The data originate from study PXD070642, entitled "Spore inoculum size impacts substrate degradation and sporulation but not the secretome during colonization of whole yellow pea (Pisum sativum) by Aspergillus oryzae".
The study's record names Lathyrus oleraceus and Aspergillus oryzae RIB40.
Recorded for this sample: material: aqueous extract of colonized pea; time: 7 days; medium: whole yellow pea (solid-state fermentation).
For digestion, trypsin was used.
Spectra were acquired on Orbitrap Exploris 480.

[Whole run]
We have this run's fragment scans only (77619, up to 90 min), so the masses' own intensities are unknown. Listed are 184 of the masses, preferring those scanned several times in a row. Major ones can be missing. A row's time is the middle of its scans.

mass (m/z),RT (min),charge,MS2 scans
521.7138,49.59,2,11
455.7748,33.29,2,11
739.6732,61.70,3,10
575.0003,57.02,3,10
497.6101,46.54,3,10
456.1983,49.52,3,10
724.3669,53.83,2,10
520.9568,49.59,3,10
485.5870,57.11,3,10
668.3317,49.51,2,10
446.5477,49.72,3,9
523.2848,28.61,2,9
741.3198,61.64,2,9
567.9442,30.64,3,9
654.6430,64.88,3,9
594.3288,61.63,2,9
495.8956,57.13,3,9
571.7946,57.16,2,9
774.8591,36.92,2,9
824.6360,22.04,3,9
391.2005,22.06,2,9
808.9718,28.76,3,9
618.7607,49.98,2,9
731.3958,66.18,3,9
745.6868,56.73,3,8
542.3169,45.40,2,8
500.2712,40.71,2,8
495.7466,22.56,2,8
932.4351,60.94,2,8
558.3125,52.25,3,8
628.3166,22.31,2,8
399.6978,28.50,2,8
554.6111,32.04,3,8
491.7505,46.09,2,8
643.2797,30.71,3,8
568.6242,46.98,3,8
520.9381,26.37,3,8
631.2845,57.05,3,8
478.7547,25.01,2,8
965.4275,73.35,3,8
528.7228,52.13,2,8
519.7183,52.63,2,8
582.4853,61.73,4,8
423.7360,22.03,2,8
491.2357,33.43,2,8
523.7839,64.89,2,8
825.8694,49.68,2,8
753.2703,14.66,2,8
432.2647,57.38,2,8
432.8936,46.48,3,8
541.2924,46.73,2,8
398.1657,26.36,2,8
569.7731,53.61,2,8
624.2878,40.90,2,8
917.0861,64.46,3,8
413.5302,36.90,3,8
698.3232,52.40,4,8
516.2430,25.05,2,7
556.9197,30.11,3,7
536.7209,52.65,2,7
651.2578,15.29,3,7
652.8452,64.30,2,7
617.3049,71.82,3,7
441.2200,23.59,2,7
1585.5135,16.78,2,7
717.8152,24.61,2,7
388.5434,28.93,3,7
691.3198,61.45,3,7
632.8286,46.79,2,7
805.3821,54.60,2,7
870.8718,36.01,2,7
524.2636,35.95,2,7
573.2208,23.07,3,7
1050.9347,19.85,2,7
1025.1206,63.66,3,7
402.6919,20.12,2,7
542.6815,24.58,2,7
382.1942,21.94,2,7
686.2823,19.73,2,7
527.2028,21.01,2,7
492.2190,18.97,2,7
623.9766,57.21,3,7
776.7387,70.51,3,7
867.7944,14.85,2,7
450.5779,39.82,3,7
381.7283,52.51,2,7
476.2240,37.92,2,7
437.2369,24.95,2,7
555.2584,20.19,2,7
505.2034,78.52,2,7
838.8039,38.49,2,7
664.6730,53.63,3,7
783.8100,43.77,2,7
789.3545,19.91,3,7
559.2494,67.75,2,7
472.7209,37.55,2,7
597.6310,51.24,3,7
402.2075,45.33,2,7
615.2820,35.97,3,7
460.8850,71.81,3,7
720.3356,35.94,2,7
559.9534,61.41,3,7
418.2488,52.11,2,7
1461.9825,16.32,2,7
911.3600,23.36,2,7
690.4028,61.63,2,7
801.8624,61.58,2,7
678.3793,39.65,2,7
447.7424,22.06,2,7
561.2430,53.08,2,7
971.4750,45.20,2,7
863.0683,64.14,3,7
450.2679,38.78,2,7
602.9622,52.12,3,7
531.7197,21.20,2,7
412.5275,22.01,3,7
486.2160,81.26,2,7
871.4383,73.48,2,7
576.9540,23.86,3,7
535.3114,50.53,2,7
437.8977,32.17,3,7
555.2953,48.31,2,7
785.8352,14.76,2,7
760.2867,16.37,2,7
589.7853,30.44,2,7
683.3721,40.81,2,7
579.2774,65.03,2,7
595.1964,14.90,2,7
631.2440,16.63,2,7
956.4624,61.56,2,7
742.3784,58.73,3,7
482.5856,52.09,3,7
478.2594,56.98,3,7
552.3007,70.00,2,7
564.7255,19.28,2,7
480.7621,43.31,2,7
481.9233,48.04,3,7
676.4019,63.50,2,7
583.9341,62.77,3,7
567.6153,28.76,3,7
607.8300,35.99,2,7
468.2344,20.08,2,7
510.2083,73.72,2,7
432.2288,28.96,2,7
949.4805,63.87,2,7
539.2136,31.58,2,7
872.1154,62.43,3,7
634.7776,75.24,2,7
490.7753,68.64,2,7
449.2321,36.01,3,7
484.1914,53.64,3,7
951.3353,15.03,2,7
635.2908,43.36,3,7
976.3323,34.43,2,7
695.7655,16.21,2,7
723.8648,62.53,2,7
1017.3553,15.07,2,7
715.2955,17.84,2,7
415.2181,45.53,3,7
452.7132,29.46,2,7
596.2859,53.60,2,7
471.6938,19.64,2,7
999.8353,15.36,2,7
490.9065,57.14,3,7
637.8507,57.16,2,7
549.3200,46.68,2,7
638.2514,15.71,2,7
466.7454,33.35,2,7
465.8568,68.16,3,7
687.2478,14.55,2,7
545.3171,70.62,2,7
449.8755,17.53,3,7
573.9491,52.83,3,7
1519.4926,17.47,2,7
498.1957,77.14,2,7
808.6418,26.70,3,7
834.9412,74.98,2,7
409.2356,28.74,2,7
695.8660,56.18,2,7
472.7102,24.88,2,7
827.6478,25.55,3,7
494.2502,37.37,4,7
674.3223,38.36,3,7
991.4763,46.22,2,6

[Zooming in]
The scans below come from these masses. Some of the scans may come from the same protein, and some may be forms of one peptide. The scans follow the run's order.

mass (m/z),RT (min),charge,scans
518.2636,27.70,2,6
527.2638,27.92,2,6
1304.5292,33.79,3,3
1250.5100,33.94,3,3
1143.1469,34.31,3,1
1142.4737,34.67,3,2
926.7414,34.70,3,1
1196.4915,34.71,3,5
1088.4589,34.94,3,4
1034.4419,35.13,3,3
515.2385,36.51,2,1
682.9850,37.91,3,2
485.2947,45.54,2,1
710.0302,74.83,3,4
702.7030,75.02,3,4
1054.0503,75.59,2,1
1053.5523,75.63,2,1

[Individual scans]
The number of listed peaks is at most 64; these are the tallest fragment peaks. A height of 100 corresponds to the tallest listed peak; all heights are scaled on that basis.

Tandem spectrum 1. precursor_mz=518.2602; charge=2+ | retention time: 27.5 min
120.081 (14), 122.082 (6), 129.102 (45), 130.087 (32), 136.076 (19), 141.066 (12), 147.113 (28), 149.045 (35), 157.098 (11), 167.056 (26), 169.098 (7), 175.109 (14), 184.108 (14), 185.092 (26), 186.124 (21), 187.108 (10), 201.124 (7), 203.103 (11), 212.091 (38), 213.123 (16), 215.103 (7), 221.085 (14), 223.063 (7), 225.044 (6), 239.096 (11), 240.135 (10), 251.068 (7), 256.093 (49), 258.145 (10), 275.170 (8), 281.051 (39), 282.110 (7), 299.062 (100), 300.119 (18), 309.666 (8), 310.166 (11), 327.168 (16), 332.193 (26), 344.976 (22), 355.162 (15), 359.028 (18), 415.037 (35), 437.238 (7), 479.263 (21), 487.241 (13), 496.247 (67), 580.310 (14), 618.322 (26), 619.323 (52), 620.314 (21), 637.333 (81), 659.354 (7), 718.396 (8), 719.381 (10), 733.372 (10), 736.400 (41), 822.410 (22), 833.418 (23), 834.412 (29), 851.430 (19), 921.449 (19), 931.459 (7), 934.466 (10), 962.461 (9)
Best candidate: TTD(-18.01)VGTFGQK, probability 60%; TT(-18.01)DVGTFGQK, probability 20%; T(-18.01)TDVGTFGQK, probability 10%
The site of the modification is ambiguous.
Fragment ions under the best match:
120.081 14 imm. F
122.082 6 none
129.102 45 y1-H2O
130.087 32 y1-NH3
136.076 19 none
141.066 12 none
147.113 28 y1
149.045 35 none
157.098 11 none
167.056 26 none
169.098 7 none
175.109 14 a2
184.108 14 none
185.092 26 b2-H2O
186.124 21 none
187.108 10 none
201.124 7 none
203.103 11 b2
212.091 38 none
213.123 16 none
215.103 7 none
221.085 14 none
223.063 7 none
225.044 6 none
239.096 11 none
240.135 10 none
251.068 7 none
256.093 49 none
258.145 10 y2-NH3
275.170 8 y2
281.051 39 none
282.110 7 b3-H2O
299.062 100 none
300.119 18 b3
309.666 8 none
310.166 11 y6-H2O++
327.168 16 none
332.193 26 y3
344.976 22 none
355.162 15 internal TD(-18.01)VG
359.028 18 none
415.037 35 none
437.238 7 none
479.263 21 y4
487.241 13 none
496.247 67 none
580.310 14 y5
618.322 26 none
619.323 52 y6-H2O
620.314 21 none
637.333 81 y6
659.354 7 none
718.396 8 y7-H2O
719.381 10 none
733.372 10 none
736.400 41 y7
822.410 22 none
833.418 23 y8
834.412 29 none
851.430 19 none
921.449 19 none
931.459 7 none
934.466 10 y9
962.461 9 none

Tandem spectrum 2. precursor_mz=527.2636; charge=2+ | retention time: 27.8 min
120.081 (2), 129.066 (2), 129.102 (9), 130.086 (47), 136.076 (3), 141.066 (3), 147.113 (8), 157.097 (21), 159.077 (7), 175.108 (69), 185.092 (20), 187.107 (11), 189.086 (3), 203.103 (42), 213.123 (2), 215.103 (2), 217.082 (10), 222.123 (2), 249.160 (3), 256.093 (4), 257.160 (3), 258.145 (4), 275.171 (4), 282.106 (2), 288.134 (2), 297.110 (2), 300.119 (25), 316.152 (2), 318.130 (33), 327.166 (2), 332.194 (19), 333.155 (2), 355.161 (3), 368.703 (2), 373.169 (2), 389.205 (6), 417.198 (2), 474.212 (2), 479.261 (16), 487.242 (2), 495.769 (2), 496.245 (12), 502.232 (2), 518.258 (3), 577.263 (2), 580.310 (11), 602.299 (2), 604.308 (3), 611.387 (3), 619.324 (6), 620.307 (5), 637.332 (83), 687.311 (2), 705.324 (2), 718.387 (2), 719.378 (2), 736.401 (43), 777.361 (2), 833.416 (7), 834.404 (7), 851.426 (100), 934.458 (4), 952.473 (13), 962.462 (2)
Best candidate: TTDVGTFGQK, probability 99%
Fragment ions:
120.081 2 imm. F
129.066 2 none
129.102 9 y1-H2O
130.086 47 y1-NH3
136.076 3 none
141.066 3 internal GT-H2O
147.113 8 y1
157.097 21 internal VG
159.077 7 internal GT
175.108 69 a2
185.092 20 b2-H2O
187.107 11 internal DV-CO
189.086 3 internal TD-CO
203.103 42 b2
213.123 2 none
215.103 2 internal DV
217.082 10 internal TD
222.123 2 none
249.160 3 none
256.093 4 none
257.160 3 y2-H2O
258.145 4 y2-NH3
275.171 4 y2
282.106 2 none
288.134 2 none
297.110 2 none
300.119 25 b3-H2O
316.152 2 internal TDV
318.130 33 b3
327.166 2 none
332.194 19 y3
333.155 2 internal FGQ
355.161 3 none
368.703 2 y7++
373.169 2 internal TDVG
389.205 6 a4
417.198 2 b4
474.212 2 none
479.261 16 y4
487.242 2 none
495.769 2 none
496.245 12 none
502.232 2 none
518.258 3 parent-H2O++
577.263 2 none
580.310 11 y5
602.299 2 none
604.308 3 none
611.387 3 none
619.324 6 y6-H2O
620.307 5 y6-NH3
637.332 83 y6
687.311 2 none
705.324 2 none
718.387 2 y7-H2O
719.378 2 y7-NH3
736.401 43 y7
777.361 2 none
833.416 7 y8-H2O
834.404 7 y8-NH3
851.426 100 y8
934.458 4 y9-H2O
952.473 13 y9
962.462 2 none

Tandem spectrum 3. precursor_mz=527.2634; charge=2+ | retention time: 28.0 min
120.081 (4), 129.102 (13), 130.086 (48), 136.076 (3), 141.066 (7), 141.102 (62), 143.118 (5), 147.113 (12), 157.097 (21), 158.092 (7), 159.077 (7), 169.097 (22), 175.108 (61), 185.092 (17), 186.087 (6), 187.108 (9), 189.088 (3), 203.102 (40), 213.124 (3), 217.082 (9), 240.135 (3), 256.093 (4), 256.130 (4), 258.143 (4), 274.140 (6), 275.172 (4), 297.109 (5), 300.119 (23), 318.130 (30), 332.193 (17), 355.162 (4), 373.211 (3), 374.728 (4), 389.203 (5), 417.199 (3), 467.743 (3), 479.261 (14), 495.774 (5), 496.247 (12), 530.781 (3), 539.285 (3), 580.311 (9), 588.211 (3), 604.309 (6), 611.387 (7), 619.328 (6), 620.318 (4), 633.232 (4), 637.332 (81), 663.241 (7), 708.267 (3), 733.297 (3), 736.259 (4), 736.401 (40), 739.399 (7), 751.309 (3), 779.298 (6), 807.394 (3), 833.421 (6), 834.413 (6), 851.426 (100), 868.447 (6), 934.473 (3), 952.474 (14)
Same precursor as scan 2 and at about the same time. The peaks in common include that scan's y2, y3, y4, y5, y6, y7, y8 and y9.
Best candidate: TTDVGTFGQK, probability 99%
Fragment ions:
120.081 4 imm. F
129.102 13 y1-H2O
130.086 48 y1-NH3
136.076 3 none
141.066 7 internal GT-H2O
141.102 62 none
143.118 5 none
147.113 12 y1
157.097 21 internal VG
158.092 7 internal GQ-CO
159.077 7 internal GT
169.097 22 none
175.108 61 a2
185.092 17 b2-H2O
186.087 6 internal GQ
187.108 9 none
189.088 3 internal TD-CO
203.102 40 b2
213.124 3 none
217.082 9 internal TD
240.135 3 none
256.093 4 none
256.130 4 none
258.143 4 y2-NH3
274.140 6 none
275.172 4 y2
297.109 5 none
300.119 23 b3-H2O
318.130 30 b3
332.193 17 y3
355.162 4 none
373.211 3 none
374.728 4 none
389.203 5 a4
417.199 3 b4
467.743 3 none
479.261 14 y4
495.774 5 none
496.247 12 none
530.781 3 none
539.285 3 none
580.311 9 y5
588.211 3 none
604.309 6 none
611.387 7 none
619.328 6 none
620.318 4 none
633.232 4 none
637.332 81 y6
663.241 7 none
708.267 3 none
733.297 3 none
736.259 4 none
736.401 40 y7
739.399 7 none
751.309 3 none
779.298 6 none
807.394 3 none
833.421 6 y8-H2O
834.413 6 none
851.426 100 y8
868.447 6 none
934.473 3 y9-H2O
952.474 14 y9

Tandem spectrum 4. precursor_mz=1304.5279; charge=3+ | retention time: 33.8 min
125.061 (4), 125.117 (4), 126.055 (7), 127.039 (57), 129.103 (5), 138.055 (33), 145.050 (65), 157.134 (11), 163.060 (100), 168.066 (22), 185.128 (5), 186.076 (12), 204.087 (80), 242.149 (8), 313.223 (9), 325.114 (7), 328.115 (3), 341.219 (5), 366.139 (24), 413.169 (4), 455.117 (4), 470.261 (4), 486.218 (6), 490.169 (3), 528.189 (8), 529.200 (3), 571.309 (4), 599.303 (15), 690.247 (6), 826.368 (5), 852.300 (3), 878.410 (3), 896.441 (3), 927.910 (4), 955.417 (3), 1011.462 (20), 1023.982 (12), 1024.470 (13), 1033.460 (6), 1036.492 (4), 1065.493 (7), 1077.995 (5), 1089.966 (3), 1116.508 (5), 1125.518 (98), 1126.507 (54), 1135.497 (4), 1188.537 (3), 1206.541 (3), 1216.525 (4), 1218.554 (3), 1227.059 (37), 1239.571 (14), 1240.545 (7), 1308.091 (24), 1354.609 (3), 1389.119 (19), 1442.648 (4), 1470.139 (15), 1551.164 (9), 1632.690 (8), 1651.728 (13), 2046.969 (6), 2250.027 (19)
Best candidate: AIGVEEPEADPTYYHNN(+1864.63)K, probability 90%
Fragment ions:
125.061 4 none
125.117 4 none
126.055 7 none
127.039 57 none
129.103 5 y1-H2O
138.055 33 HexNAc fragment oxonium
145.050 65 none
157.134 11 a2
163.060 100 none
168.066 22 HexNAc-2H2O oxonium
185.128 5 b2
186.076 12 HexNAc-H2O oxonium
204.087 80 HexNAc oxonium
242.149 8 b3
313.223 9 a4
325.114 7 none
328.115 3 none
341.219 5 b4
366.139 24 HexHexNAc oxonium
413.169 4 internal PEAD
455.117 4 none
470.261 4 b5
486.218 6 none
490.169 3 none
528.189 8 Hex2HexNAc oxonium
529.200 3 none
571.309 4 a6
599.303 15 b6
690.247 6 none
826.368 5 none
852.300 3 none
878.410 3 none
896.441 3 b9
927.910 4 none
955.417 3 none
1011.462 20 b10
1023.982 12 Y0++
1024.470 13 none
1033.460 6 none
1036.492 4 y8
1065.493 7 none
1077.995 5 none
1089.966 3 none
1116.508 5 none
1125.518 98 Y1++
1126.507 54 none
1135.497 4 none
1188.537 3 none
1206.541 3 none
1216.525 4 none
1218.554 3 none
1227.059 37 Y2++
1239.571 14 none
1240.545 7 none
1308.091 24 Y3++
1354.609 3 b13-H2O
1389.119 19 Y4++
1442.648 4 none
1470.139 15 Y5++
1551.164 9 none
1632.690 8 none
1651.728 13 none
2046.969 6 none
2250.027 19 Y1

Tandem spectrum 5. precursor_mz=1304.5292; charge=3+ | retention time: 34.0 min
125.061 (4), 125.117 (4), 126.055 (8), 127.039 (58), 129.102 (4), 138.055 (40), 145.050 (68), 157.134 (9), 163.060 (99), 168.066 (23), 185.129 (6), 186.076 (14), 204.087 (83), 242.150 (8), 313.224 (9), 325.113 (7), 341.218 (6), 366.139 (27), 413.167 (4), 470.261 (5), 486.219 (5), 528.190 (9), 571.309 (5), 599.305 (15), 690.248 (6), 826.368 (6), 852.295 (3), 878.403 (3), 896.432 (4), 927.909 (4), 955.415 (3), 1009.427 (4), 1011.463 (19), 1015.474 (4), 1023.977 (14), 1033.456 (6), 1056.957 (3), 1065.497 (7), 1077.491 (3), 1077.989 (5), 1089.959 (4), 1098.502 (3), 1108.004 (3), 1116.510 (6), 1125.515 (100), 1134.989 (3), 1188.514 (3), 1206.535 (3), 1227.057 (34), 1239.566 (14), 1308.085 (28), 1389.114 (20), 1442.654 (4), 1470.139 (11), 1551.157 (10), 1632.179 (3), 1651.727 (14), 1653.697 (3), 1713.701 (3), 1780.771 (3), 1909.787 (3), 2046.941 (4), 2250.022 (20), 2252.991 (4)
Best candidate: AIGVEEPEADPTYYHNN(+1864.63)K, probability 90%
Fragment ions:
125.061 4 none
125.117 4 none
126.055 8 none
127.039 58 none
129.102 4 y1-H2O
138.055 40 HexNAc fragment oxonium
145.050 68 none
157.134 9 a2
163.060 99 none
168.066 23 HexNAc-2H2O oxonium
185.129 6 b2
186.076 14 HexNAc-H2O oxonium
204.087 83 HexNAc oxonium
242.150 8 b3
313.224 9 a4
325.113 7 none
341.218 6 b4
366.139 27 HexHexNAc oxonium
413.167 4 internal PEAD
470.261 5 b5
486.219 5 none
528.190 9 Hex2HexNAc oxonium
571.309 5 a6
599.305 15 b6
690.248 6 none
826.368 6 none
852.295 3 none
878.403 3 none
896.432 4 b9
927.909 4 none
955.415 3 none
1009.427 4 none
1011.463 19 b10
1015.474 4 none
1023.977 14 Y0++
1033.456 6 none
1056.957 3 none
1065.497 7 none
1077.491 3 none
1077.989 5 none
1089.959 4 none
1098.502 3 none
1108.004 3 none
1116.510 6 none
1125.515 100 Y1++
1134.989 3 none
1188.514 3 none
1206.535 3 none
1227.057 34 Y2++
1239.566 14 none
1308.085 28 Y3++
1389.114 20 Y4++
1442.654 4 none
1470.139 11 Y5++
1551.157 10 none
1632.179 3 none
1651.727 14 none
1653.697 3 none
1713.701 3 none
1780.771 3 none
1909.787 3 none
2046.941 4 Y0
2250.022 20 Y1
2252.991 4 none

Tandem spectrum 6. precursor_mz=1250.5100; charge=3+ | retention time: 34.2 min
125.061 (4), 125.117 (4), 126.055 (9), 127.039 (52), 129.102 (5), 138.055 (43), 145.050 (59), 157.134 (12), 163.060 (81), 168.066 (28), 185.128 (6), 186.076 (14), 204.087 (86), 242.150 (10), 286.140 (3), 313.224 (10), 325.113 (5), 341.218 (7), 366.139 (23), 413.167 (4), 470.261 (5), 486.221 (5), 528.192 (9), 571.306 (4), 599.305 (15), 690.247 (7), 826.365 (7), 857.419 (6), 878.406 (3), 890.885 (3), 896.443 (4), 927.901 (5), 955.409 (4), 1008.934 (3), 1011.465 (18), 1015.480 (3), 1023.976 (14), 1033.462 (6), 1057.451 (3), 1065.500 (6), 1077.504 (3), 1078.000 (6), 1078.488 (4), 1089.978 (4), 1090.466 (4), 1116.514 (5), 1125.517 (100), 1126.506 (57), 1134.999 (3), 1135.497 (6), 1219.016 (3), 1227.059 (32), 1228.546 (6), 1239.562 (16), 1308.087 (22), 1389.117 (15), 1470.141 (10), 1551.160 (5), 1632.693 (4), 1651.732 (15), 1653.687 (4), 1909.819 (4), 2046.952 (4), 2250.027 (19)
Best candidate: AIGVEEPEADPTYYHNN(+1702.58)K, probability 90%
Fragment ions:
125.061 4 none
125.117 4 none
126.055 9 none
127.039 52 none
129.102 5 y1-H2O
138.055 43 HexNAc fragment oxonium
145.050 59 none
157.134 12 a2
163.060 81 none
168.066 28 HexNAc-2H2O oxonium
185.128 6 b2
186.076 14 HexNAc-H2O oxonium
204.087 86 HexNAc oxonium
242.150 10 b3
286.140 3 internal GVE
313.224 10 a4
325.113 5 none
341.218 7 b4
366.139 23 HexHexNAc oxonium
413.167 4 internal PEAD
470.261 5 b5
486.221 5 none
528.192 9 Hex2HexNAc oxonium
571.306 4 a6
599.305 15 b6
690.247 7 none
826.365 7 none
857.419 6 none
878.406 3 none
890.885 3 none
896.443 4 b9
927.901 5 none
955.409 4 none
1008.934 3 none
1011.465 18 b10
1015.480 3 none
1023.976 14 Y0++
1033.462 6 none
1057.451 3 none
1065.500 6 none
1077.504 3 none
1078.000 6 none
1078.488 4 none
1089.978 4 none
1090.466 4 none
1116.514 5 none
1125.517 100 Y1++
1126.506 57 none
1134.999 3 none
1135.497 6 none
1219.016 3 none
1227.059 32 Y2++
1228.546 6 none
1239.562 16 none
1308.087 22 Y3++
1389.117 15 Y4++
1470.141 10 Y5++
1551.160 5 none
1632.693 4 none
1651.732 15 none
1653.687 4 none
1909.819 4 none
2046.952 4 Y0
2250.027 19 Y1

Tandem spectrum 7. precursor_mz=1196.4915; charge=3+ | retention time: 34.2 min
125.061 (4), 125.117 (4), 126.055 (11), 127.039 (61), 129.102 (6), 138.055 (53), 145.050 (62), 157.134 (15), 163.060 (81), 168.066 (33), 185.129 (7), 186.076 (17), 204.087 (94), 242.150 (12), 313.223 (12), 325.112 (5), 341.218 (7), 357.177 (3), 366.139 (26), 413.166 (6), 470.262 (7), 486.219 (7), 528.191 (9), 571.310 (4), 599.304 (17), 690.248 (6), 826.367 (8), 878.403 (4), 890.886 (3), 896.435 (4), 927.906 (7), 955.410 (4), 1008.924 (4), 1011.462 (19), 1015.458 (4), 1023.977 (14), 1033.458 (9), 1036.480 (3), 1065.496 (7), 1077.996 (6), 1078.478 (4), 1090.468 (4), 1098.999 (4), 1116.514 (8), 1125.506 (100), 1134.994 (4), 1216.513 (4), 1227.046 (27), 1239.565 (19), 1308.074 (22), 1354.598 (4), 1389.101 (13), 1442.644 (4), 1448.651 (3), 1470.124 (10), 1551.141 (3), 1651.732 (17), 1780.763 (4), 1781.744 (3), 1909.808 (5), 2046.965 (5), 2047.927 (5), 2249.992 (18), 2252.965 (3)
Best candidate: AIGVEEPEADPTYYHNN(+1540.53)K, probability 90%
Fragment ions:
125.061 4 none
125.117 4 none
126.055 11 none
127.039 61 none
129.102 6 y1-H2O
138.055 53 HexNAc fragment oxonium
145.050 62 none
157.134 15 a2
163.060 81 none
168.066 33 HexNAc-2H2O oxonium
185.129 7 b2
186.076 17 HexNAc-H2O oxonium
204.087 94 HexNAc oxonium
242.150 12 b3
313.223 12 a4
325.112 5 none
341.218 7 b4
357.177 3 none
366.139 26 HexHexNAc oxonium
413.166 6 internal PEAD
470.262 7 b5
486.219 7 none
528.191 9 Hex2HexNAc oxonium
571.310 4 a6
599.304 17 b6
690.248 6 none
826.367 8 none
878.403 4 none
890.886 3 none
896.435 4 b9
927.906 7 none
955.410 4 none
1008.924 4 none
1011.462 19 b10
1015.458 4 none
1023.977 14 Y0++
1033.458 9 none
1036.480 3 y8
1065.496 7 none
1077.996 6 none
1078.478 4 none
1090.468 4 none
1098.999 4 none
1116.514 8 none
1125.506 100 Y1++
1134.994 4 none
1216.513 4 none
1227.046 27 Y2++
1239.565 19 none
1308.074 22 Y3++
1354.598 4 none
1389.101 13 Y4++
1442.644 4 none
1448.651 3 y12
1470.124 10 Y5++
1551.141 3 none
1651.732 17 none
1780.763 4 none
1781.744 3 none
1909.808 5 none
2046.965 5 none
2047.927 5 none
2249.992 18 none
2252.965 3 none

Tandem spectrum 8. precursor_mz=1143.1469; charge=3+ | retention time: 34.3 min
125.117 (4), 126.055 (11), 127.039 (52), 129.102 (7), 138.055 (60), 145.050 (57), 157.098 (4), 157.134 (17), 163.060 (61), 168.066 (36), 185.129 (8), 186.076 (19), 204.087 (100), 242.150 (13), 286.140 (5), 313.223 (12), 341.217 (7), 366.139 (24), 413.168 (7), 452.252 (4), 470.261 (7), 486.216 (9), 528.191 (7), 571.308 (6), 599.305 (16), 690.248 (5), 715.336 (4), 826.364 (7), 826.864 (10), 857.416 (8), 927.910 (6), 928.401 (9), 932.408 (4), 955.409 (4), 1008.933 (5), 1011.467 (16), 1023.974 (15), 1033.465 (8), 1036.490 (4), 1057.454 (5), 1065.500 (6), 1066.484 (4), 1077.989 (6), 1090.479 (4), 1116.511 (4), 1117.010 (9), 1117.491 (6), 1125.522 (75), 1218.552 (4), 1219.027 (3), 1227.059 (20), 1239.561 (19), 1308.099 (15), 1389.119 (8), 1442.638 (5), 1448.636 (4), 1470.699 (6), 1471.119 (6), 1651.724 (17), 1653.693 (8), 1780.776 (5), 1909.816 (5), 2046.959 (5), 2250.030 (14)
Best candidate: AIGVEEPEADPTYYHNN(+1378.48)K isolated at M+2, probability 90%
Fragment ions:
125.117 4 none
126.055 11 none
127.039 52 none
129.102 7 y1-H2O
138.055 60 HexNAc fragment oxonium
145.050 57 none
157.098 4 internal GV
157.134 17 a2
163.060 61 none
168.066 36 HexNAc-2H2O oxonium
185.129 8 b2
186.076 19 HexNAc-H2O oxonium
204.087 100 HexNAc oxonium
242.150 13 b3
286.140 5 internal GVE
313.223 12 a4
341.217 7 b4
366.139 24 HexHexNAc oxonium
413.168 7 internal PEAD
452.252 4 b5-H2O
470.261 7 b5
486.216 9 none
528.191 7 Hex2HexNAc oxonium
571.308 6 a6
599.305 16 b6
690.248 5 none
715.336 4 none
826.364 7 none
826.864 10 none
857.416 8 none
927.910 6 none
928.401 9 none
932.408 4 none
955.409 4 none
1008.933 5 none
1011.467 16 b10
1023.974 15 Y0++
1033.465 8 none
1036.490 4 y8
1057.454 5 none
1065.500 6 none
1066.484 4 none
1077.989 6 none
1090.479 4 none
1116.511 4 none
1117.010 9 none
1117.491 6 none
1125.522 75 Y1++
1218.552 4 none
1219.027 3 none
1227.059 20 Y2++
1239.561 19 none
1308.099 15 Y3++
1389.119 8 Y4++
1442.638 5 none
1448.636 4 y12
1470.699 6 none
1471.119 6 none
1651.724 17 none
1653.693 8 none
1780.776 5 none
1909.816 5 none
2046.959 5 Y0
2250.030 14 Y1

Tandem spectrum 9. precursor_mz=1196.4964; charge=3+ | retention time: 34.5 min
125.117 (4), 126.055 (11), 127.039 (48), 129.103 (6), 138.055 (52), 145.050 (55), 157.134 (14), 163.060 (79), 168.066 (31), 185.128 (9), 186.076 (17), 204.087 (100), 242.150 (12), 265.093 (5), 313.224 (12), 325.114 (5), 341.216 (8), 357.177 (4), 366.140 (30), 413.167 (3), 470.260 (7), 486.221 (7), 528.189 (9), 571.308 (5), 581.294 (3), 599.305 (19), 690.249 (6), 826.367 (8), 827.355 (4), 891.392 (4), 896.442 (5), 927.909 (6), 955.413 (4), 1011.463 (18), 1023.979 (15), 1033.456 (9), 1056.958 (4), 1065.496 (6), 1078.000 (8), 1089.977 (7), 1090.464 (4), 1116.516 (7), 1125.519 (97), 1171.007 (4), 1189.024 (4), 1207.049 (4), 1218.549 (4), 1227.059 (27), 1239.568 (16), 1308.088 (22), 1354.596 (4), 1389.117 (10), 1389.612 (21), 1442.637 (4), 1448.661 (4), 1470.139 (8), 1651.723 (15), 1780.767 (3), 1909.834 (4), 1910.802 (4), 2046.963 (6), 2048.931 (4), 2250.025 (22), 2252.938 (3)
Best candidate: AIGVEEPEADPTYYHNN(+1540.53)K, probability 90%
Fragment ions:
125.117 4 none
126.055 11 none
127.039 48 none
129.103 6 y1-H2O
138.055 52 HexNAc fragment oxonium
145.050 55 none
157.134 14 a2
163.060 79 none
168.066 31 HexNAc-2H2O oxonium
185.128 9 b2
186.076 17 HexNAc-H2O oxonium
204.087 100 HexNAc oxonium
242.150 12 b3
265.093 5 none
313.224 12 a4
325.114 5 none
341.216 8 b4
357.177 4 none
366.140 30 HexHexNAc oxonium
413.167 3 internal PEAD
470.260 7 b5
486.221 7 none
528.189 9 Hex2HexNAc oxonium
571.308 5 a6
581.294 3 b6-H2O
599.305 19 b6
690.249 6 none
826.367 8 none
827.355 4 none
891.392 4 none
896.442 5 b9
927.909 6 none
955.413 4 none
1011.463 18 b10
1023.979 15 Y0++
1033.456 9 none
1056.958 4 none
1065.496 6 none
1078.000 8 none
1089.977 7 none
1090.464 4 none
1116.516 7 none
1125.519 97 Y1++
1171.007 4 none
1189.024 4 none
1207.049 4 none
1218.549 4 none
1227.059 27 Y2++
1239.568 16 none
1308.088 22 Y3++
1354.596 4 none
1389.117 10 Y4++
1389.612 21 Y4++ M+1
1442.637 4 none
1448.661 4 y12
1470.139 8 Y5++
1651.723 15 none
1780.767 3 none
1909.834 4 none
1910.802 4 none
2046.963 6 Y0
2048.931 4 none
2250.025 22 Y1
2252.938 3 none

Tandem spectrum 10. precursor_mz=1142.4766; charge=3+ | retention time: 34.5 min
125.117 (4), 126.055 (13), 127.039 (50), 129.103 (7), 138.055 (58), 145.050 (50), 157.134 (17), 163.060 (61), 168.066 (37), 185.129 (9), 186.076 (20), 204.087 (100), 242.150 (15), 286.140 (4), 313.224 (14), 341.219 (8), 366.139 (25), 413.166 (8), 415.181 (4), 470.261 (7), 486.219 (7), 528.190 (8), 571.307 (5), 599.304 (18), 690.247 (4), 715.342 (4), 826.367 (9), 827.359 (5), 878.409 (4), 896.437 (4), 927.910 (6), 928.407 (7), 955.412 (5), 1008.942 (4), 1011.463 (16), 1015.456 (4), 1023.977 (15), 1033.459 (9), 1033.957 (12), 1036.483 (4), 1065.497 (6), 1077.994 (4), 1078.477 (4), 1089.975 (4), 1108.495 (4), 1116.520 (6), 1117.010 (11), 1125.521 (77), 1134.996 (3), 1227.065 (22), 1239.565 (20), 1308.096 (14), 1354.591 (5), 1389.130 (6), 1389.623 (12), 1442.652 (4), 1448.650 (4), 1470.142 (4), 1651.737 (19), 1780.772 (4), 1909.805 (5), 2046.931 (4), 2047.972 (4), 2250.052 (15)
Best candidate: AIGVEEPEADPTYYHNN(+1378.48)K, probability 90%
Fragment ions:
125.117 4 none
126.055 13 none
127.039 50 none
129.103 7 y1-H2O
138.055 58 HexNAc fragment oxonium
145.050 50 none
157.134 17 a2
163.060 61 none
168.066 37 HexNAc-2H2O oxonium
185.129 9 b2
186.076 20 HexNAc-H2O oxonium
204.087 100 HexNAc oxonium
242.150 15 b3
286.140 4 internal GVE
313.224 14 a4
341.219 8 b4
366.139 25 HexHexNAc oxonium
413.166 8 internal PEAD
415.181 4 internal GVEE
470.261 7 b5
486.219 7 none
528.190 8 Hex2HexNAc oxonium
571.307 5 a6
599.304 18 b6
690.247 4 none
715.342 4 none
826.367 9 none
827.359 5 none
878.409 4 none
896.437 4 b9
927.910 6 none
928.407 7 none
955.412 5 none
1008.942 4 none
1011.463 16 b10
1015.456 4 none
1023.977 15 Y0++
1033.459 9 none
1033.957 12 none
1036.483 4 y8
1065.497 6 none
1077.994 4 none
1078.477 4 none
1089.975 4 none
1108.495 4 none
1116.520 6 none
1117.010 11 none
1125.521 77 Y1++
1134.996 3 none
1227.065 22 Y2++
1239.565 20 none
1308.096 14 none
1354.591 5 none
1389.130 6 none
1389.623 12 none
1442.652 4 none
1448.650 4 y12
1470.142 4 Y5++
1651.737 19 none
1780.772 4 none
1909.805 5 none
2046.931 4 Y0
2047.972 4 none
2250.052 15 none

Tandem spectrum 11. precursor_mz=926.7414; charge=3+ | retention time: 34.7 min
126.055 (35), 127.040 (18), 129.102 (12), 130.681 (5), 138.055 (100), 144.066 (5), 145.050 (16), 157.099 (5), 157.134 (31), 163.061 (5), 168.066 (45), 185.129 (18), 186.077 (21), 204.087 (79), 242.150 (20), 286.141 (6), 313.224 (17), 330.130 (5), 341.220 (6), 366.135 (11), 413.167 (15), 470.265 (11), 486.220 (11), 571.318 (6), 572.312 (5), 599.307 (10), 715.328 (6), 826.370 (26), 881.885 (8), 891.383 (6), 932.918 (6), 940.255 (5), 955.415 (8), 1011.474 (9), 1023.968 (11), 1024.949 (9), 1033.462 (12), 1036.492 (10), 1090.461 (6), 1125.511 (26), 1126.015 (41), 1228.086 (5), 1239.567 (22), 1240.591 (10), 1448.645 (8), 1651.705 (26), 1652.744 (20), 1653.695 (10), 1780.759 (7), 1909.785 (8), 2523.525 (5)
Best candidate: AIGVEEPEADPTYYHNN(+730.26)K isolated at M+1, probability 90%
Fragment ions:
126.055 35 none
127.040 18 none
129.102 12 y1-H2O
130.681 5 none
138.055 100 HexNAc fragment oxonium
144.066 5 HexNAc fragment oxonium
145.050 16 none
157.099 5 internal GV
157.134 31 a2
163.061 5 none
168.066 45 HexNAc-2H2O oxonium
185.129 18 b2
186.077 21 HexNAc-H2O oxonium
204.087 79 HexNAc oxonium
242.150 20 b3
286.141 6 internal GVE
313.224 17 a4
330.130 5 none
341.220 6 b4
366.135 11 HexHexNAc oxonium
413.167 15 internal PEAD
470.265 11 b5
486.220 11 none
571.318 6 none
572.312 5 none
599.307 10 b6
715.328 6 none
826.370 26 none
881.885 8 none
891.383 6 none
932.918 6 none
940.255 5 none
955.415 8 none
1011.474 9 b10
1023.968 11 Y0++
1024.949 9 none
1033.462 12 none
1036.492 10 y8
1090.461 6 none
1125.511 26 Y1++
1126.015 41 Y1++ M+1
1228.086 5 none
1239.567 22 none
1240.591 10 none
1448.645 8 y12
1651.705 26 none
1652.744 20 none
1653.695 10 none
1780.759 7 none
1909.785 8 none
2523.525 5 none

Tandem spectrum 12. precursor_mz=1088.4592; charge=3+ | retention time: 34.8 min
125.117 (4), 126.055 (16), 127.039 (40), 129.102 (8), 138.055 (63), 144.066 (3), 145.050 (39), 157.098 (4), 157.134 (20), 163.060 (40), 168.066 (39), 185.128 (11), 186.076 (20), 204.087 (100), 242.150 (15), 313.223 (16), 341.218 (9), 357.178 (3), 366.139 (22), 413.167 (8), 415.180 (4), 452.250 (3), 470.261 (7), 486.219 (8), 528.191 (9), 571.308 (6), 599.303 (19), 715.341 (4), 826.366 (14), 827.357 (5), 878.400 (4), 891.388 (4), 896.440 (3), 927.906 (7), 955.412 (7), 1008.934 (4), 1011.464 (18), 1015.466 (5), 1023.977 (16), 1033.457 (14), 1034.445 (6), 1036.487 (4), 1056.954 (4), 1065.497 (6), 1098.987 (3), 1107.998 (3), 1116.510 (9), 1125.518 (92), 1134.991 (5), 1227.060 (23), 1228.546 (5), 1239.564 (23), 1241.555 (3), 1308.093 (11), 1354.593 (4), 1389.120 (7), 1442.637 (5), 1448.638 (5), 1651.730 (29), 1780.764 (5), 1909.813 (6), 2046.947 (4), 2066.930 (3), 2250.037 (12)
Best candidate: AIGVEEPEADPTYYHNN(+1216.42)K, probability 90%
Fragment ions:
125.117 4 none
126.055 16 none
127.039 40 none
129.102 8 y1-H2O
138.055 63 HexNAc fragment oxonium
144.066 3 HexNAc fragment oxonium
145.050 39 none
157.098 4 internal GV
157.134 20 a2
163.060 40 none
168.066 39 HexNAc-2H2O oxonium
185.128 11 b2
186.076 20 HexNAc-H2O oxonium
204.087 100 HexNAc oxonium
242.150 15 b3
313.223 16 a4
341.218 9 b4
357.178 3 none
366.139 22 HexHexNAc oxonium
413.167 8 internal PEAD
415.180 4 internal GVEE
452.250 3 b5-H2O
470.261 7 b5
486.219 8 none
528.191 9 Hex2HexNAc oxonium
571.308 6 a6
599.303 19 b6
715.341 4 none
826.366 14 none
827.357 5 none
878.400 4 none
891.388 4 none
896.440 3 b9
927.906 7 none
955.412 7 none
1008.934 4 none
1011.464 18 b10
1015.466 5 none
1023.977 16 Y0++
1033.457 14 none
1034.445 6 none
1036.487 4 y8
1056.954 4 none
1065.497 6 none
1098.987 3 none
1107.998 3 none
1116.510 9 none
1125.518 92 Y1++
1134.991 5 none
1227.060 23 Y2++
1228.546 5 none
1239.564 23 none
1241.555 3 none
1308.093 11 none
1354.593 4 none
1389.120 7 none
1442.637 5 none
1448.638 5 y12
1651.730 29 none
1780.764 5 none
1909.813 6 none
2046.947 4 Y0
2066.930 3 none
2250.037 12 Y1

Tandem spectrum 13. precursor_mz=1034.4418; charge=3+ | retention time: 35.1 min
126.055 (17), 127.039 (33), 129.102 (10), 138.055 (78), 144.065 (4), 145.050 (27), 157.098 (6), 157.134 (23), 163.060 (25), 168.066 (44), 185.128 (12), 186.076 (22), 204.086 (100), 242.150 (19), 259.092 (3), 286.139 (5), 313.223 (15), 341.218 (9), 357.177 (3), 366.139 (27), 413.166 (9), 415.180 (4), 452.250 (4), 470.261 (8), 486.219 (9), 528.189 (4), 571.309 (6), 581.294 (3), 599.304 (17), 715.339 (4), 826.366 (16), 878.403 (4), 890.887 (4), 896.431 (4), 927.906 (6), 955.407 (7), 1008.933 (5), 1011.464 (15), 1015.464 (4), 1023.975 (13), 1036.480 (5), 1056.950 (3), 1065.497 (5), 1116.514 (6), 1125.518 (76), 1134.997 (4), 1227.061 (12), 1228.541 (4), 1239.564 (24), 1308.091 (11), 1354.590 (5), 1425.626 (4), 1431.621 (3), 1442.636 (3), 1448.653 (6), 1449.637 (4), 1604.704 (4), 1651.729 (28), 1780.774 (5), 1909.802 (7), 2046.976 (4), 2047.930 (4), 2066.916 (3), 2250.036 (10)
Best candidate: AIGVEEPEADPTYYHNN(+1054.37)K, probability 90%
Fragment ions:
126.055 17 none
127.039 33 none
129.102 10 y1-H2O
138.055 78 HexNAc fragment oxonium
144.065 4 HexNAc fragment oxonium
145.050 27 none
157.098 6 internal GV
157.134 23 a2
163.060 25 none
168.066 44 HexNAc-2H2O oxonium
185.128 12 b2
186.076 22 HexNAc-H2O oxonium
204.086 100 HexNAc oxonium
242.150 19 b3
259.092 3 internal EE
286.139 5 internal GVE
313.223 15 a4
341.218 9 b4
357.177 3 none
366.139 27 HexHexNAc oxonium
413.166 9 internal PEAD
415.180 4 internal GVEE
452.250 4 b5-H2O
470.261 8 b5
486.219 9 none
528.189 4 Hex2HexNAc oxonium
571.309 6 a6
581.294 3 b6-H2O
599.304 17 b6
715.339 4 none
826.366 16 none
878.403 4 none
890.887 4 none
896.431 4 b9
927.906 6 none
955.407 7 none
1008.933 5 none
1011.464 15 b10
1015.464 4 none
1023.975 13 Y0++
1036.480 5 y8
1056.950 3 none
1065.497 5 none
1116.514 6 none
1125.518 76 Y1++
1134.997 4 none
1227.061 12 Y2++
1228.541 4 none
1239.564 24 none
1308.091 11 Y3++
1354.590 5 none
1425.626 4 none
1431.621 3 y12-NH3
1442.636 3 none
1448.653 6 y12
1449.637 4 none
1604.704 4 none
1651.729 28 none
1780.774 5 none
1909.802 7 none
2046.976 4 none
2047.930 4 none
2066.916 3 none
2250.036 10 Y1

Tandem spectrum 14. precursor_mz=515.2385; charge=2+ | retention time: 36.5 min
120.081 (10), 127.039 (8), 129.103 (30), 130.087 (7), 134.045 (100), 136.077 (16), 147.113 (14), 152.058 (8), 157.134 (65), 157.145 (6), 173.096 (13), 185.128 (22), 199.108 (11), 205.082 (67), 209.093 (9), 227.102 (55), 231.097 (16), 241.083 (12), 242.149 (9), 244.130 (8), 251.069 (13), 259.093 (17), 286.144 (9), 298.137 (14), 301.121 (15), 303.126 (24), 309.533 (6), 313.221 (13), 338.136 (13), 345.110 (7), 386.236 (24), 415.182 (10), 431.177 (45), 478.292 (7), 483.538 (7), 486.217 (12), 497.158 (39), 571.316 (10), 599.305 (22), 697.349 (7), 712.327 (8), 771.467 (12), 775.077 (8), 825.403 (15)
Best candidate: AIGVEEPEAD, probability 98%
Fragment ions:
120.081 10 none
127.039 8 none
129.103 30 none
130.087 7 none
134.045 100 y1
136.077 16 none
147.113 14 none
152.058 8 none
157.134 65 a2
157.145 6 none
173.096 13 none
185.128 22 b2
199.108 11 internal EP-CO
205.082 67 y2
209.093 9 internal EP-H2O
227.102 55 internal EP
231.097 16 internal EE-CO
241.083 12 internal EE-H2O
242.149 9 b3
244.130 8 none
251.069 13 none
259.093 17 internal EE
286.144 9 none
298.137 14 internal PEA
301.121 15 none
303.126 24 none
309.533 6 none
313.221 13 none
338.136 13 none
345.110 7 none
386.236 24 none
415.182 10 internal GVEE
431.177 45 y4
478.292 7 none
483.538 7 none
486.217 12 none
497.158 39 none
571.316 10 none
599.305 22 b6
697.349 7 none
712.327 8 none
771.467 12 none
775.077 8 none
825.403 15 b8

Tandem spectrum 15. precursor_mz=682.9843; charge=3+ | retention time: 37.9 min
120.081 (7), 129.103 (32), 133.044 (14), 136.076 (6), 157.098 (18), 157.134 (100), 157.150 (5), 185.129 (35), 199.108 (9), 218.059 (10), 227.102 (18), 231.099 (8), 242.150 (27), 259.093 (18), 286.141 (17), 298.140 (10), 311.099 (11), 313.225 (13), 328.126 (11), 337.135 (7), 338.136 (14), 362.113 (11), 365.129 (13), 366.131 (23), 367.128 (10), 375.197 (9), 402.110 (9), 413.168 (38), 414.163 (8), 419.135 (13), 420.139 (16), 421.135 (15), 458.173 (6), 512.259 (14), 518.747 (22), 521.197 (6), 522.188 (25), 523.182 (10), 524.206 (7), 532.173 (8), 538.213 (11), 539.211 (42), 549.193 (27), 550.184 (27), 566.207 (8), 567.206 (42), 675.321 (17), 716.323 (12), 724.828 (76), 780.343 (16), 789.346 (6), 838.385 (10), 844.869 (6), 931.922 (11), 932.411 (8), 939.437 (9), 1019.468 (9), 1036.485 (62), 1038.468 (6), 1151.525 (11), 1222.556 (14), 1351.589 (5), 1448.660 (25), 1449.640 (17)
Relative to scan 14, this peptide measures about 1017.47 Da heavier. The peaks in common include that scan's b2 and b3. Shifted by that mass: scan 14's y1 to 1151.525 (y9 here), y2 to 1222.556 (y10 here), y4 to 1448.660 (y12 here).
Best candidate: AIGVEEPEADPTYYHNNK, probability 99%
Fragment ions:
120.081 7 none
129.103 32 y1-H2O
133.044 14 none
136.076 6 imm. Y
157.098 18 internal GV
157.134 100 a2
157.150 5 none
185.129 35 b2
199.108 9 internal PT
218.059 10 none
227.102 18 internal EP
231.099 8 internal EE-CO
242.150 27 b3
259.093 18 internal EE
286.141 17 internal GVE
298.140 10 internal PEA
311.099 11 none
313.225 13 none
328.126 11 none
337.135 7 none
338.136 14 none
362.113 11 none
365.129 13 none
366.131 23 none
367.128 10 none
375.197 9 y3
402.110 9 none
413.168 38 internal PEAD
414.163 8 none
419.135 13 none
420.139 16 none
421.135 15 none
458.173 6 none
512.259 14 y4
518.747 22 y8++
521.197 6 none
522.188 25 none
523.182 10 none
524.206 7 none
532.173 8 none
538.213 11 none
539.211 42 none
549.193 27 none
550.184 27 none
566.207 8 none
567.206 42 none
675.321 17 y5
716.323 12 y12-NH3++
724.828 76 y12++
780.343 16 y13-H2O++
789.346 6 y13++
838.385 10 y6
844.869 6 y14-H2O++
931.922 11 y16++
932.411 8 none
939.437 9 y7
1019.468 9 y8-NH3
1036.485 62 y8
1038.468 6 none
1151.525 11 y9
1222.556 14 y10
1351.589 5 y11
1448.660 25 y12
1449.640 17 none

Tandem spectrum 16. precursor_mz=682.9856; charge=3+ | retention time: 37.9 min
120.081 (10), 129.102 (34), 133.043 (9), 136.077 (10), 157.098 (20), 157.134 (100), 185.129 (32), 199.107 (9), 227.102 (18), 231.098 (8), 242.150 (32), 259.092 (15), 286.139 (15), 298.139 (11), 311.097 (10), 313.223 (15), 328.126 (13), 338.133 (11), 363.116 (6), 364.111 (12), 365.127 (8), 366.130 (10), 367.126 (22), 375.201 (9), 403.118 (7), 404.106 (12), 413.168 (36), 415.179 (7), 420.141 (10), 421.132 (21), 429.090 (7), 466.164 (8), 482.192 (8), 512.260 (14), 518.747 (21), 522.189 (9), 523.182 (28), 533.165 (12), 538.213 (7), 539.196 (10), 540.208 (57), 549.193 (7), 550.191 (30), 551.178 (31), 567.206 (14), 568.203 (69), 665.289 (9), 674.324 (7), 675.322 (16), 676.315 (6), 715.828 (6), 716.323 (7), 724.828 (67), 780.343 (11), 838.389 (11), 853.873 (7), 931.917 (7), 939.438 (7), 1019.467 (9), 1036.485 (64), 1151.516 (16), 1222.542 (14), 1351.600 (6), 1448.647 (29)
Same precursor as scan 15 and at about the same time. Shared peaks include that scan's y8, y8++, y9, y10, y11, y12, y12++ and y16++.
Best candidate: AIGVEEPEADPTYYHNNK, probability 99%
Fragment ions:
120.081 10 none
129.102 34 y1-H2O
133.043 9 none
136.077 10 imm. Y
157.098 20 internal GV
157.134 100 a2
185.129 32 b2
199.107 9 internal PT
227.102 18 internal EP
231.098 8 internal EE-CO
242.150 32 b3
259.092 15 internal EE
286.139 15 internal GVE
298.139 11 internal PEA
311.097 10 none
313.223 15 none
328.126 13 none
338.133 11 none
363.116 6 none
364.111 12 none
365.127 8 none
366.130 10 none
367.126 22 none
375.201 9 y3
403.118 7 none
404.106 12 none
413.168 36 internal PEAD
415.179 7 none
420.141 10 none
421.132 21 none
429.090 7 none
466.164 8 none
482.192 8 none
512.260 14 y4
518.747 21 y8++
522.189 9 none
523.182 28 none
533.165 12 none
538.213 7 none
539.196 10 none
540.208 57 none
549.193 7 none
550.191 30 none
551.178 31 none
567.206 14 none
568.203 69 none
665.289 9 none
674.324 7 none
675.322 16 y5
676.315 6 none
715.828 6 y12-H2O++
716.323 7 y12-NH3++
724.828 67 y12++
780.343 11 y13-H2O++
838.389 11 y6
853.873 7 y14++
931.917 7 y16++
939.438 7 y7
1019.467 9 y8-NH3
1036.485 64 y8
1151.516 16 y9
1222.542 14 y10
1351.600 6 y11
1448.647 29 y12

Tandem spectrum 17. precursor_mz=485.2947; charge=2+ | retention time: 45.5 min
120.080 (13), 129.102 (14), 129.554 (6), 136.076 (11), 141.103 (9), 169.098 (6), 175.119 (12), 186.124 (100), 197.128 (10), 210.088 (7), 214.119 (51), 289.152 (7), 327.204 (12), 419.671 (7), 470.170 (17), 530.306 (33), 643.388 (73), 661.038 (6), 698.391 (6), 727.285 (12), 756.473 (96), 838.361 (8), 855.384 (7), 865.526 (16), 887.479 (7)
Best candidate: NVIIQLNR, probability 98%
Fragment ions:
120.080 13 none
129.102 14 none
129.554 6 none
136.076 11 none
141.103 9 none
169.098 6 none
175.119 12 y1
186.124 100 a2
197.128 10 none
210.088 7 none
214.119 51 b2
289.152 7 none
327.204 12 b3
419.671 7 none
470.170 17 none
530.306 33 y4
643.388 73 y5
661.038 6 none
698.391 6 none
727.285 12 none
756.473 96 y6
838.361 8 none
855.384 7 none
865.526 16 none
887.479 7 none

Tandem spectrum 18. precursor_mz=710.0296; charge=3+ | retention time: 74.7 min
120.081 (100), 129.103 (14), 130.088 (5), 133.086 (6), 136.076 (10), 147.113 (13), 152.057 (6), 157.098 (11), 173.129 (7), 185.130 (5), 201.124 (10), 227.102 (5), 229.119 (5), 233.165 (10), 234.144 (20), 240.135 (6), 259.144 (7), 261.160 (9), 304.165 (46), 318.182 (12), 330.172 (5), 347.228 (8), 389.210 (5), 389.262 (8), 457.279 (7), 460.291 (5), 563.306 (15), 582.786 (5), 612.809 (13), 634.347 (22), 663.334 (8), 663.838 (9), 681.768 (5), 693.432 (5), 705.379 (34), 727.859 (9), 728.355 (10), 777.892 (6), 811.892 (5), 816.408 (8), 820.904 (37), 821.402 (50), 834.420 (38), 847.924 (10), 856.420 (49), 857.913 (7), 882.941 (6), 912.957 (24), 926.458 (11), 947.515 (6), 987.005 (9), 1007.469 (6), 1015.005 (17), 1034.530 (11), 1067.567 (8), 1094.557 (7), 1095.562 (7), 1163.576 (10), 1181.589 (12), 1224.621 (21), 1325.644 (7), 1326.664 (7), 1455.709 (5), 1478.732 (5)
Best candidate: unassigned

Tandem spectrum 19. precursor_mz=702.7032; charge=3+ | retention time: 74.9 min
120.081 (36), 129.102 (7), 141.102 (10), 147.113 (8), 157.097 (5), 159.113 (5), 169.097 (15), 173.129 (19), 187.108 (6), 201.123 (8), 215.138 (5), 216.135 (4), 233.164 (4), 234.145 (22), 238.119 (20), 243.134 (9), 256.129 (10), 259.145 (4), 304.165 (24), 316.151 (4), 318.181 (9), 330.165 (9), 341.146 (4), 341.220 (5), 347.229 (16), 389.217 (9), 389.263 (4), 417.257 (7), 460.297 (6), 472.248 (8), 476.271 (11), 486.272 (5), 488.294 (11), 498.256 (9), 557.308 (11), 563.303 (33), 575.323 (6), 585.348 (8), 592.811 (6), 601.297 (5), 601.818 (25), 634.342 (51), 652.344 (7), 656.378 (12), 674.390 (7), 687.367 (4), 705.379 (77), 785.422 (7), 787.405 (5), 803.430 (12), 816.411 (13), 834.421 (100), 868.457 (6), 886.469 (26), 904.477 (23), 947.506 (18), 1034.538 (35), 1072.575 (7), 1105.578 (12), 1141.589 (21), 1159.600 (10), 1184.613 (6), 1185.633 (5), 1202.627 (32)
Best candidate: VGFLASVETPASIEAASELSK, probability 99%
Fragment ions:
120.081 36 imm. F
129.102 7 a2
141.102 10 internal PA-CO
147.113 8 y1
157.097 5 b2
159.113 5 internal SV-CO
169.097 15 internal PA
173.129 19 internal SI-CO
187.108 6 internal SV
201.123 8 internal SI
215.138 5 internal IE-CO
216.135 4 y2-H2O
233.164 4 none
234.145 22 y2
238.119 20 internal PAS-H2O
243.134 9 internal IE
256.129 10 internal PAS
259.145 4 none
304.165 24 b3
316.151 4 internal SVE
318.181 9 internal GFL
330.165 9 internal VET
341.146 4 none
341.220 5 none
347.229 16 y3
389.217 9 internal GFLA
389.263 4 none
417.257 7 none
460.297 6 none
472.248 8 none
476.271 11 y4
486.272 5 none
488.294 11 none
498.256 9 internal PASIE
557.308 11 b6-H2O
563.303 33 y5
575.323 6 b6
585.348 8 none
592.811 6 y12-H2O++
601.297 5 none
601.818 25 y12++
634.342 51 y6
652.344 7 y13++
656.378 12 b7-H2O
674.390 7 b7
687.367 4 y7-H2O
705.379 77 y7
785.422 7 b8-H2O
787.405 5 none
803.430 12 b8
816.411 13 y8-H2O
834.421 100 y8
868.457 6 none
886.469 26 b9-H2O
904.477 23 b9
947.506 18 y9
1034.538 35 y10
1072.575 7 b11
1105.578 12 y11
1141.589 21 b12-H2O
1159.600 10 b12
1184.613 6 y12-H2O
1185.633 5 none
1202.627 32 y12

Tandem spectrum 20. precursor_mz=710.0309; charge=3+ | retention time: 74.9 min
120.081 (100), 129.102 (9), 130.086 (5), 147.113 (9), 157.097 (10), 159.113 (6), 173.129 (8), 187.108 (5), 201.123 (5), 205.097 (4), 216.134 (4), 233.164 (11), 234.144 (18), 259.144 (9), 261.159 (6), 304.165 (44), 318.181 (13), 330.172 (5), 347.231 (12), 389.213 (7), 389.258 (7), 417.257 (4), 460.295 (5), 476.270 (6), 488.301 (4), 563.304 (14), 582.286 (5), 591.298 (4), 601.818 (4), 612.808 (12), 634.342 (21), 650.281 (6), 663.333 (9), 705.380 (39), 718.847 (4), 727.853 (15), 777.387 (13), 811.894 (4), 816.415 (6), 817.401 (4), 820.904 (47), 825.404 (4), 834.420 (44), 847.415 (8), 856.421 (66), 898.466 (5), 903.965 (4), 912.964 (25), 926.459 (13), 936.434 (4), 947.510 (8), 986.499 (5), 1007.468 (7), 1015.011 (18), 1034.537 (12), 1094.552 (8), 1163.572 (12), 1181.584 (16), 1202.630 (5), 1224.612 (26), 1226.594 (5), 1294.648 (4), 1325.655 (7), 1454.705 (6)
Against scan 19, this peptide measures about 21.98 Da heavier. Shared peaks include scan 19's y5, y6, y7, y8, y9, y10, y12 and y12++. Shifted by that mass: that scan's b8 to 825.404, b9 to 926.459, b11 to 1094.552, b12 to 1181.584.
Best candidate: VGFLASVETPASIEAASELSK with a sodium ion in place of a proton (+21.982 Da) (unlocalised), probability 90%
Fragment ions:
120.081 100 imm. F
129.102 9 a2
130.086 5 y1-NH3
147.113 9 y1
157.097 10 b2
159.113 6 internal SV-CO
173.129 8 internal SI-CO
187.108 5 internal SV
201.123 5 internal SI
205.097 4 internal GF
216.134 4 y2-H2O
233.164 11 internal FL-CO
234.144 18 y2
259.144 9 none
261.159 6 internal FL
304.165 44 b3
318.181 13 internal GFL
330.172 5 none
347.231 12 y3
389.213 7 none
389.258 7 none
417.257 4 none
460.295 5 none
476.270 6 y4
488.301 4 none
563.304 14 y5
582.286 5 none
591.298 4 none
601.818 4 y12++
612.808 12 none
634.342 21 y6
650.281 6 none
663.333 9 none
705.380 39 y7
718.847 4 y14-H2O++
727.853 15 y14++
777.387 13 y15++
811.894 4 y16-H2O++
816.415 6 y8-H2O
817.401 4 y8-NH3
820.904 47 y16++
825.404 4 b8
834.420 44 y8
847.415 8 y17-H2O++
856.421 66 y17++
898.466 5 a9
903.965 4 y18-H2O++
912.964 25 y18++
926.459 13 b9
936.434 4 none
947.510 8 y9
986.499 5 y19++
1007.468 7 none
1015.011 18 y20++
1034.537 12 y10
1094.552 8 b11
1163.572 12 b12-H2O
1181.584 16 b12
1202.630 5 y12
1224.612 26 none
1226.594 5 none
1294.648 4 none
1325.655 7 none
1454.705 6 y14

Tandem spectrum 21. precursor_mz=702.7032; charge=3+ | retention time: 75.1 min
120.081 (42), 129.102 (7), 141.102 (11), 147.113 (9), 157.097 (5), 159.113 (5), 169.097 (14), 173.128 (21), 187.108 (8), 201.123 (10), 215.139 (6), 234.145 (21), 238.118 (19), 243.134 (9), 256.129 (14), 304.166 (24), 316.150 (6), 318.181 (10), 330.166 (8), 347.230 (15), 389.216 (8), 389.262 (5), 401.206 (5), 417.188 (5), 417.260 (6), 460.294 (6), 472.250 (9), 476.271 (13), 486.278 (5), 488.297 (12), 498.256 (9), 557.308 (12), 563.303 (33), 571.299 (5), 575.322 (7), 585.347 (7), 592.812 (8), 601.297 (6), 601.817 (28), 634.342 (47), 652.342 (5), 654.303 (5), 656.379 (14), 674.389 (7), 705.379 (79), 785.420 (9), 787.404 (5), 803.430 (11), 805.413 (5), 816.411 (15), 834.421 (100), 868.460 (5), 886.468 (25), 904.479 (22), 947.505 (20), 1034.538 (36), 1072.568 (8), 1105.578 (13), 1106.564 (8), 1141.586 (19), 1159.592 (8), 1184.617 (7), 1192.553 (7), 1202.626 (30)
The same precursor as scan 19 and at about the same time. Shared peaks include scan 19's y7, y8, y9, y10, y11, y12, y12++ and y13++.
Best candidate: VGFLASVETPASIEAASELSK, probability 99%
Fragment ions:
120.081 42 imm. F
129.102 7 a2
141.102 11 internal PA-CO
147.113 9 y1
157.097 5 b2
159.113 5 internal SV-CO
169.097 14 internal PA
173.128 21 internal SI-CO
187.108 8 internal SV
201.123 10 internal SI
215.139 6 internal IE-CO
234.145 21 y2
238.118 19 internal PAS-H2O
243.134 9 internal IE
256.129 14 internal PAS
304.166 24 b3
316.150 6 internal SVE
318.181 10 internal GFL
330.166 8 internal VET
347.230 15 y3
389.216 8 internal GFLA
389.262 5 none
401.206 5 internal ASIE
417.188 5 none
417.260 6 none
460.294 6 none
472.250 9 none
476.271 13 y4
486.278 5 none
488.297 12 none
498.256 9 internal PASIE
557.308 12 b6-H2O
563.303 33 y5
571.299 5 none
575.322 7 b6
585.347 7 none
592.812 8 y12-H2O++
601.297 6 none
601.817 28 y12++
634.342 47 y6
652.342 5 y13++
654.303 5 none
656.379 14 b7-H2O
674.389 7 b7
705.379 79 y7
785.420 9 b8-H2O
787.404 5 none
803.430 11 b8
805.413 5 none
816.411 15 y8-H2O
834.421 100 y8
868.460 5 none
886.468 25 b9-H2O
904.479 22 b9
947.505 20 y9
1034.538 36 y10
1072.568 8 b11
1105.578 13 y11
1106.564 8 none
1141.586 19 b12-H2O
1159.592 8 b12
1184.617 7 y12-H2O
1192.553 7 none
1202.626 30 y12

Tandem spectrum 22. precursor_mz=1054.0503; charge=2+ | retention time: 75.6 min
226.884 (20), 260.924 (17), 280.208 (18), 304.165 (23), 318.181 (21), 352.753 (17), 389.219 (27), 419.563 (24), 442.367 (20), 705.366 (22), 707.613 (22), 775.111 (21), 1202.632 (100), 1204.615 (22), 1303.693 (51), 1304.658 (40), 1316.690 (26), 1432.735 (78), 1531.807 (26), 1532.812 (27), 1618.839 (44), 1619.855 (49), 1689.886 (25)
Best candidate: VGFLASVETPASIEAASELSK isolated at M+1, probability 90%
Fragment ions:
226.884 20 none
260.924 17 none
280.208 18 none
304.165 23 b3
318.181 21 none
352.753 17 none
389.219 27 none
419.563 24 none
442.367 20 none
705.366 22 none
707.613 22 none
775.111 21 none
1202.632 100 y12
1204.615 22 none
1303.693 51 y13
1304.658 40 none
1316.690 26 none
1432.735 78 y14
1531.807 26 y15
1532.812 27 y15 M+1
1618.839 44 y16
1619.855 49 y16 M+1
1689.886 25 y17

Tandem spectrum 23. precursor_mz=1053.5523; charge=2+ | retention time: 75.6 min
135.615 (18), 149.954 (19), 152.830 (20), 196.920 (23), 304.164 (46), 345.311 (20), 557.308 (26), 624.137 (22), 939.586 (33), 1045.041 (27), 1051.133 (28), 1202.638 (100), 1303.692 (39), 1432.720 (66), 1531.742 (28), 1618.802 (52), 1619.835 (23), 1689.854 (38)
Relative to scan 20, the neutral mass is about 21.98 Da lighter. Shared peaks include scan 20's b3 and y12. Moved by the same mass: scan 20's y14 to 1432.720.
Best candidate: VGFLASVETPASIEAASELSK, probability 90%
Fragment ions:
135.615 18 none
149.954 19 none
152.830 20 none
196.920 23 none
304.164 46 b3
345.311 20 none
557.308 26 b6-H2O
624.137 22 none
939.586 33 none
1045.041 27 parent-NH3++
1051.133 28 none
1202.638 100 y12
1303.692 39 y13
1432.720 66 y14
1531.742 28 none
1618.802 52 y16
1619.835 23 none
1689.854 38 y17

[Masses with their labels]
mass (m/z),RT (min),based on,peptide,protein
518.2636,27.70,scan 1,TTD(-18.01)VGTFGQK (site uncertain),catB
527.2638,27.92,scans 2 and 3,TTDVGTFGQK,catB
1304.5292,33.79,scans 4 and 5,AIGVEEPEADPTYYHNN(+1864.63)K,catB
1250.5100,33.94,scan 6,AIGVEEPEADPTYYHNN(+1702.58)K,catB
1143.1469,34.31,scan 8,AIGVEEPEADPTYYHNN(+1378.48)K isolated at M+2,catB
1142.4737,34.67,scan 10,AIGVEEPEADPTYYHNN(+1378.48)K,catB
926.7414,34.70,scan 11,AIGVEEPEADPTYYHNN(+730.26)K isolated at M+1,catB
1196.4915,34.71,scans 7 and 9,AIGVEEPEADPTYYHNN(+1540.53)K,catB
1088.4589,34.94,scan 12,AIGVEEPEADPTYYHNN(+1216.42)K,catB
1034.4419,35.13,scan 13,AIGVEEPEADPTYYHNN(+1054.37)K,catB
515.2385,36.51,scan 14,AIGVEEPEAD,catB
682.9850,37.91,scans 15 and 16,AIGVEEPEADPTYYHNNK,catB
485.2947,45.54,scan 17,NVIIQLNR,catB
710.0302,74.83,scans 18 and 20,"VGFLASVETPASIEAASELSK, carrying a sodium ion in place of a proton (+21.982 Da) at an undetermined site",catB
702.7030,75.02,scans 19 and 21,VGFLASVETPASIEAASELSK,catB
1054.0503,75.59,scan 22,VGFLASVETPASIEAASELSK isolated at M+1,catB
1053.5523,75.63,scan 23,VGFLASVETPASIEAASELSK,catB

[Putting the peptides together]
- Scans 1, 2, 3, 4, 5, 6, 7, 8, 9, 10, 11, 12, 13, 14, 15, 16, 17, 19, 20, 21, 22 and 23: 5 peptides of Catalase B (catB, Q877A8). These scans cover residues 515-522, 534-561 and 570-590 of its 725 residues.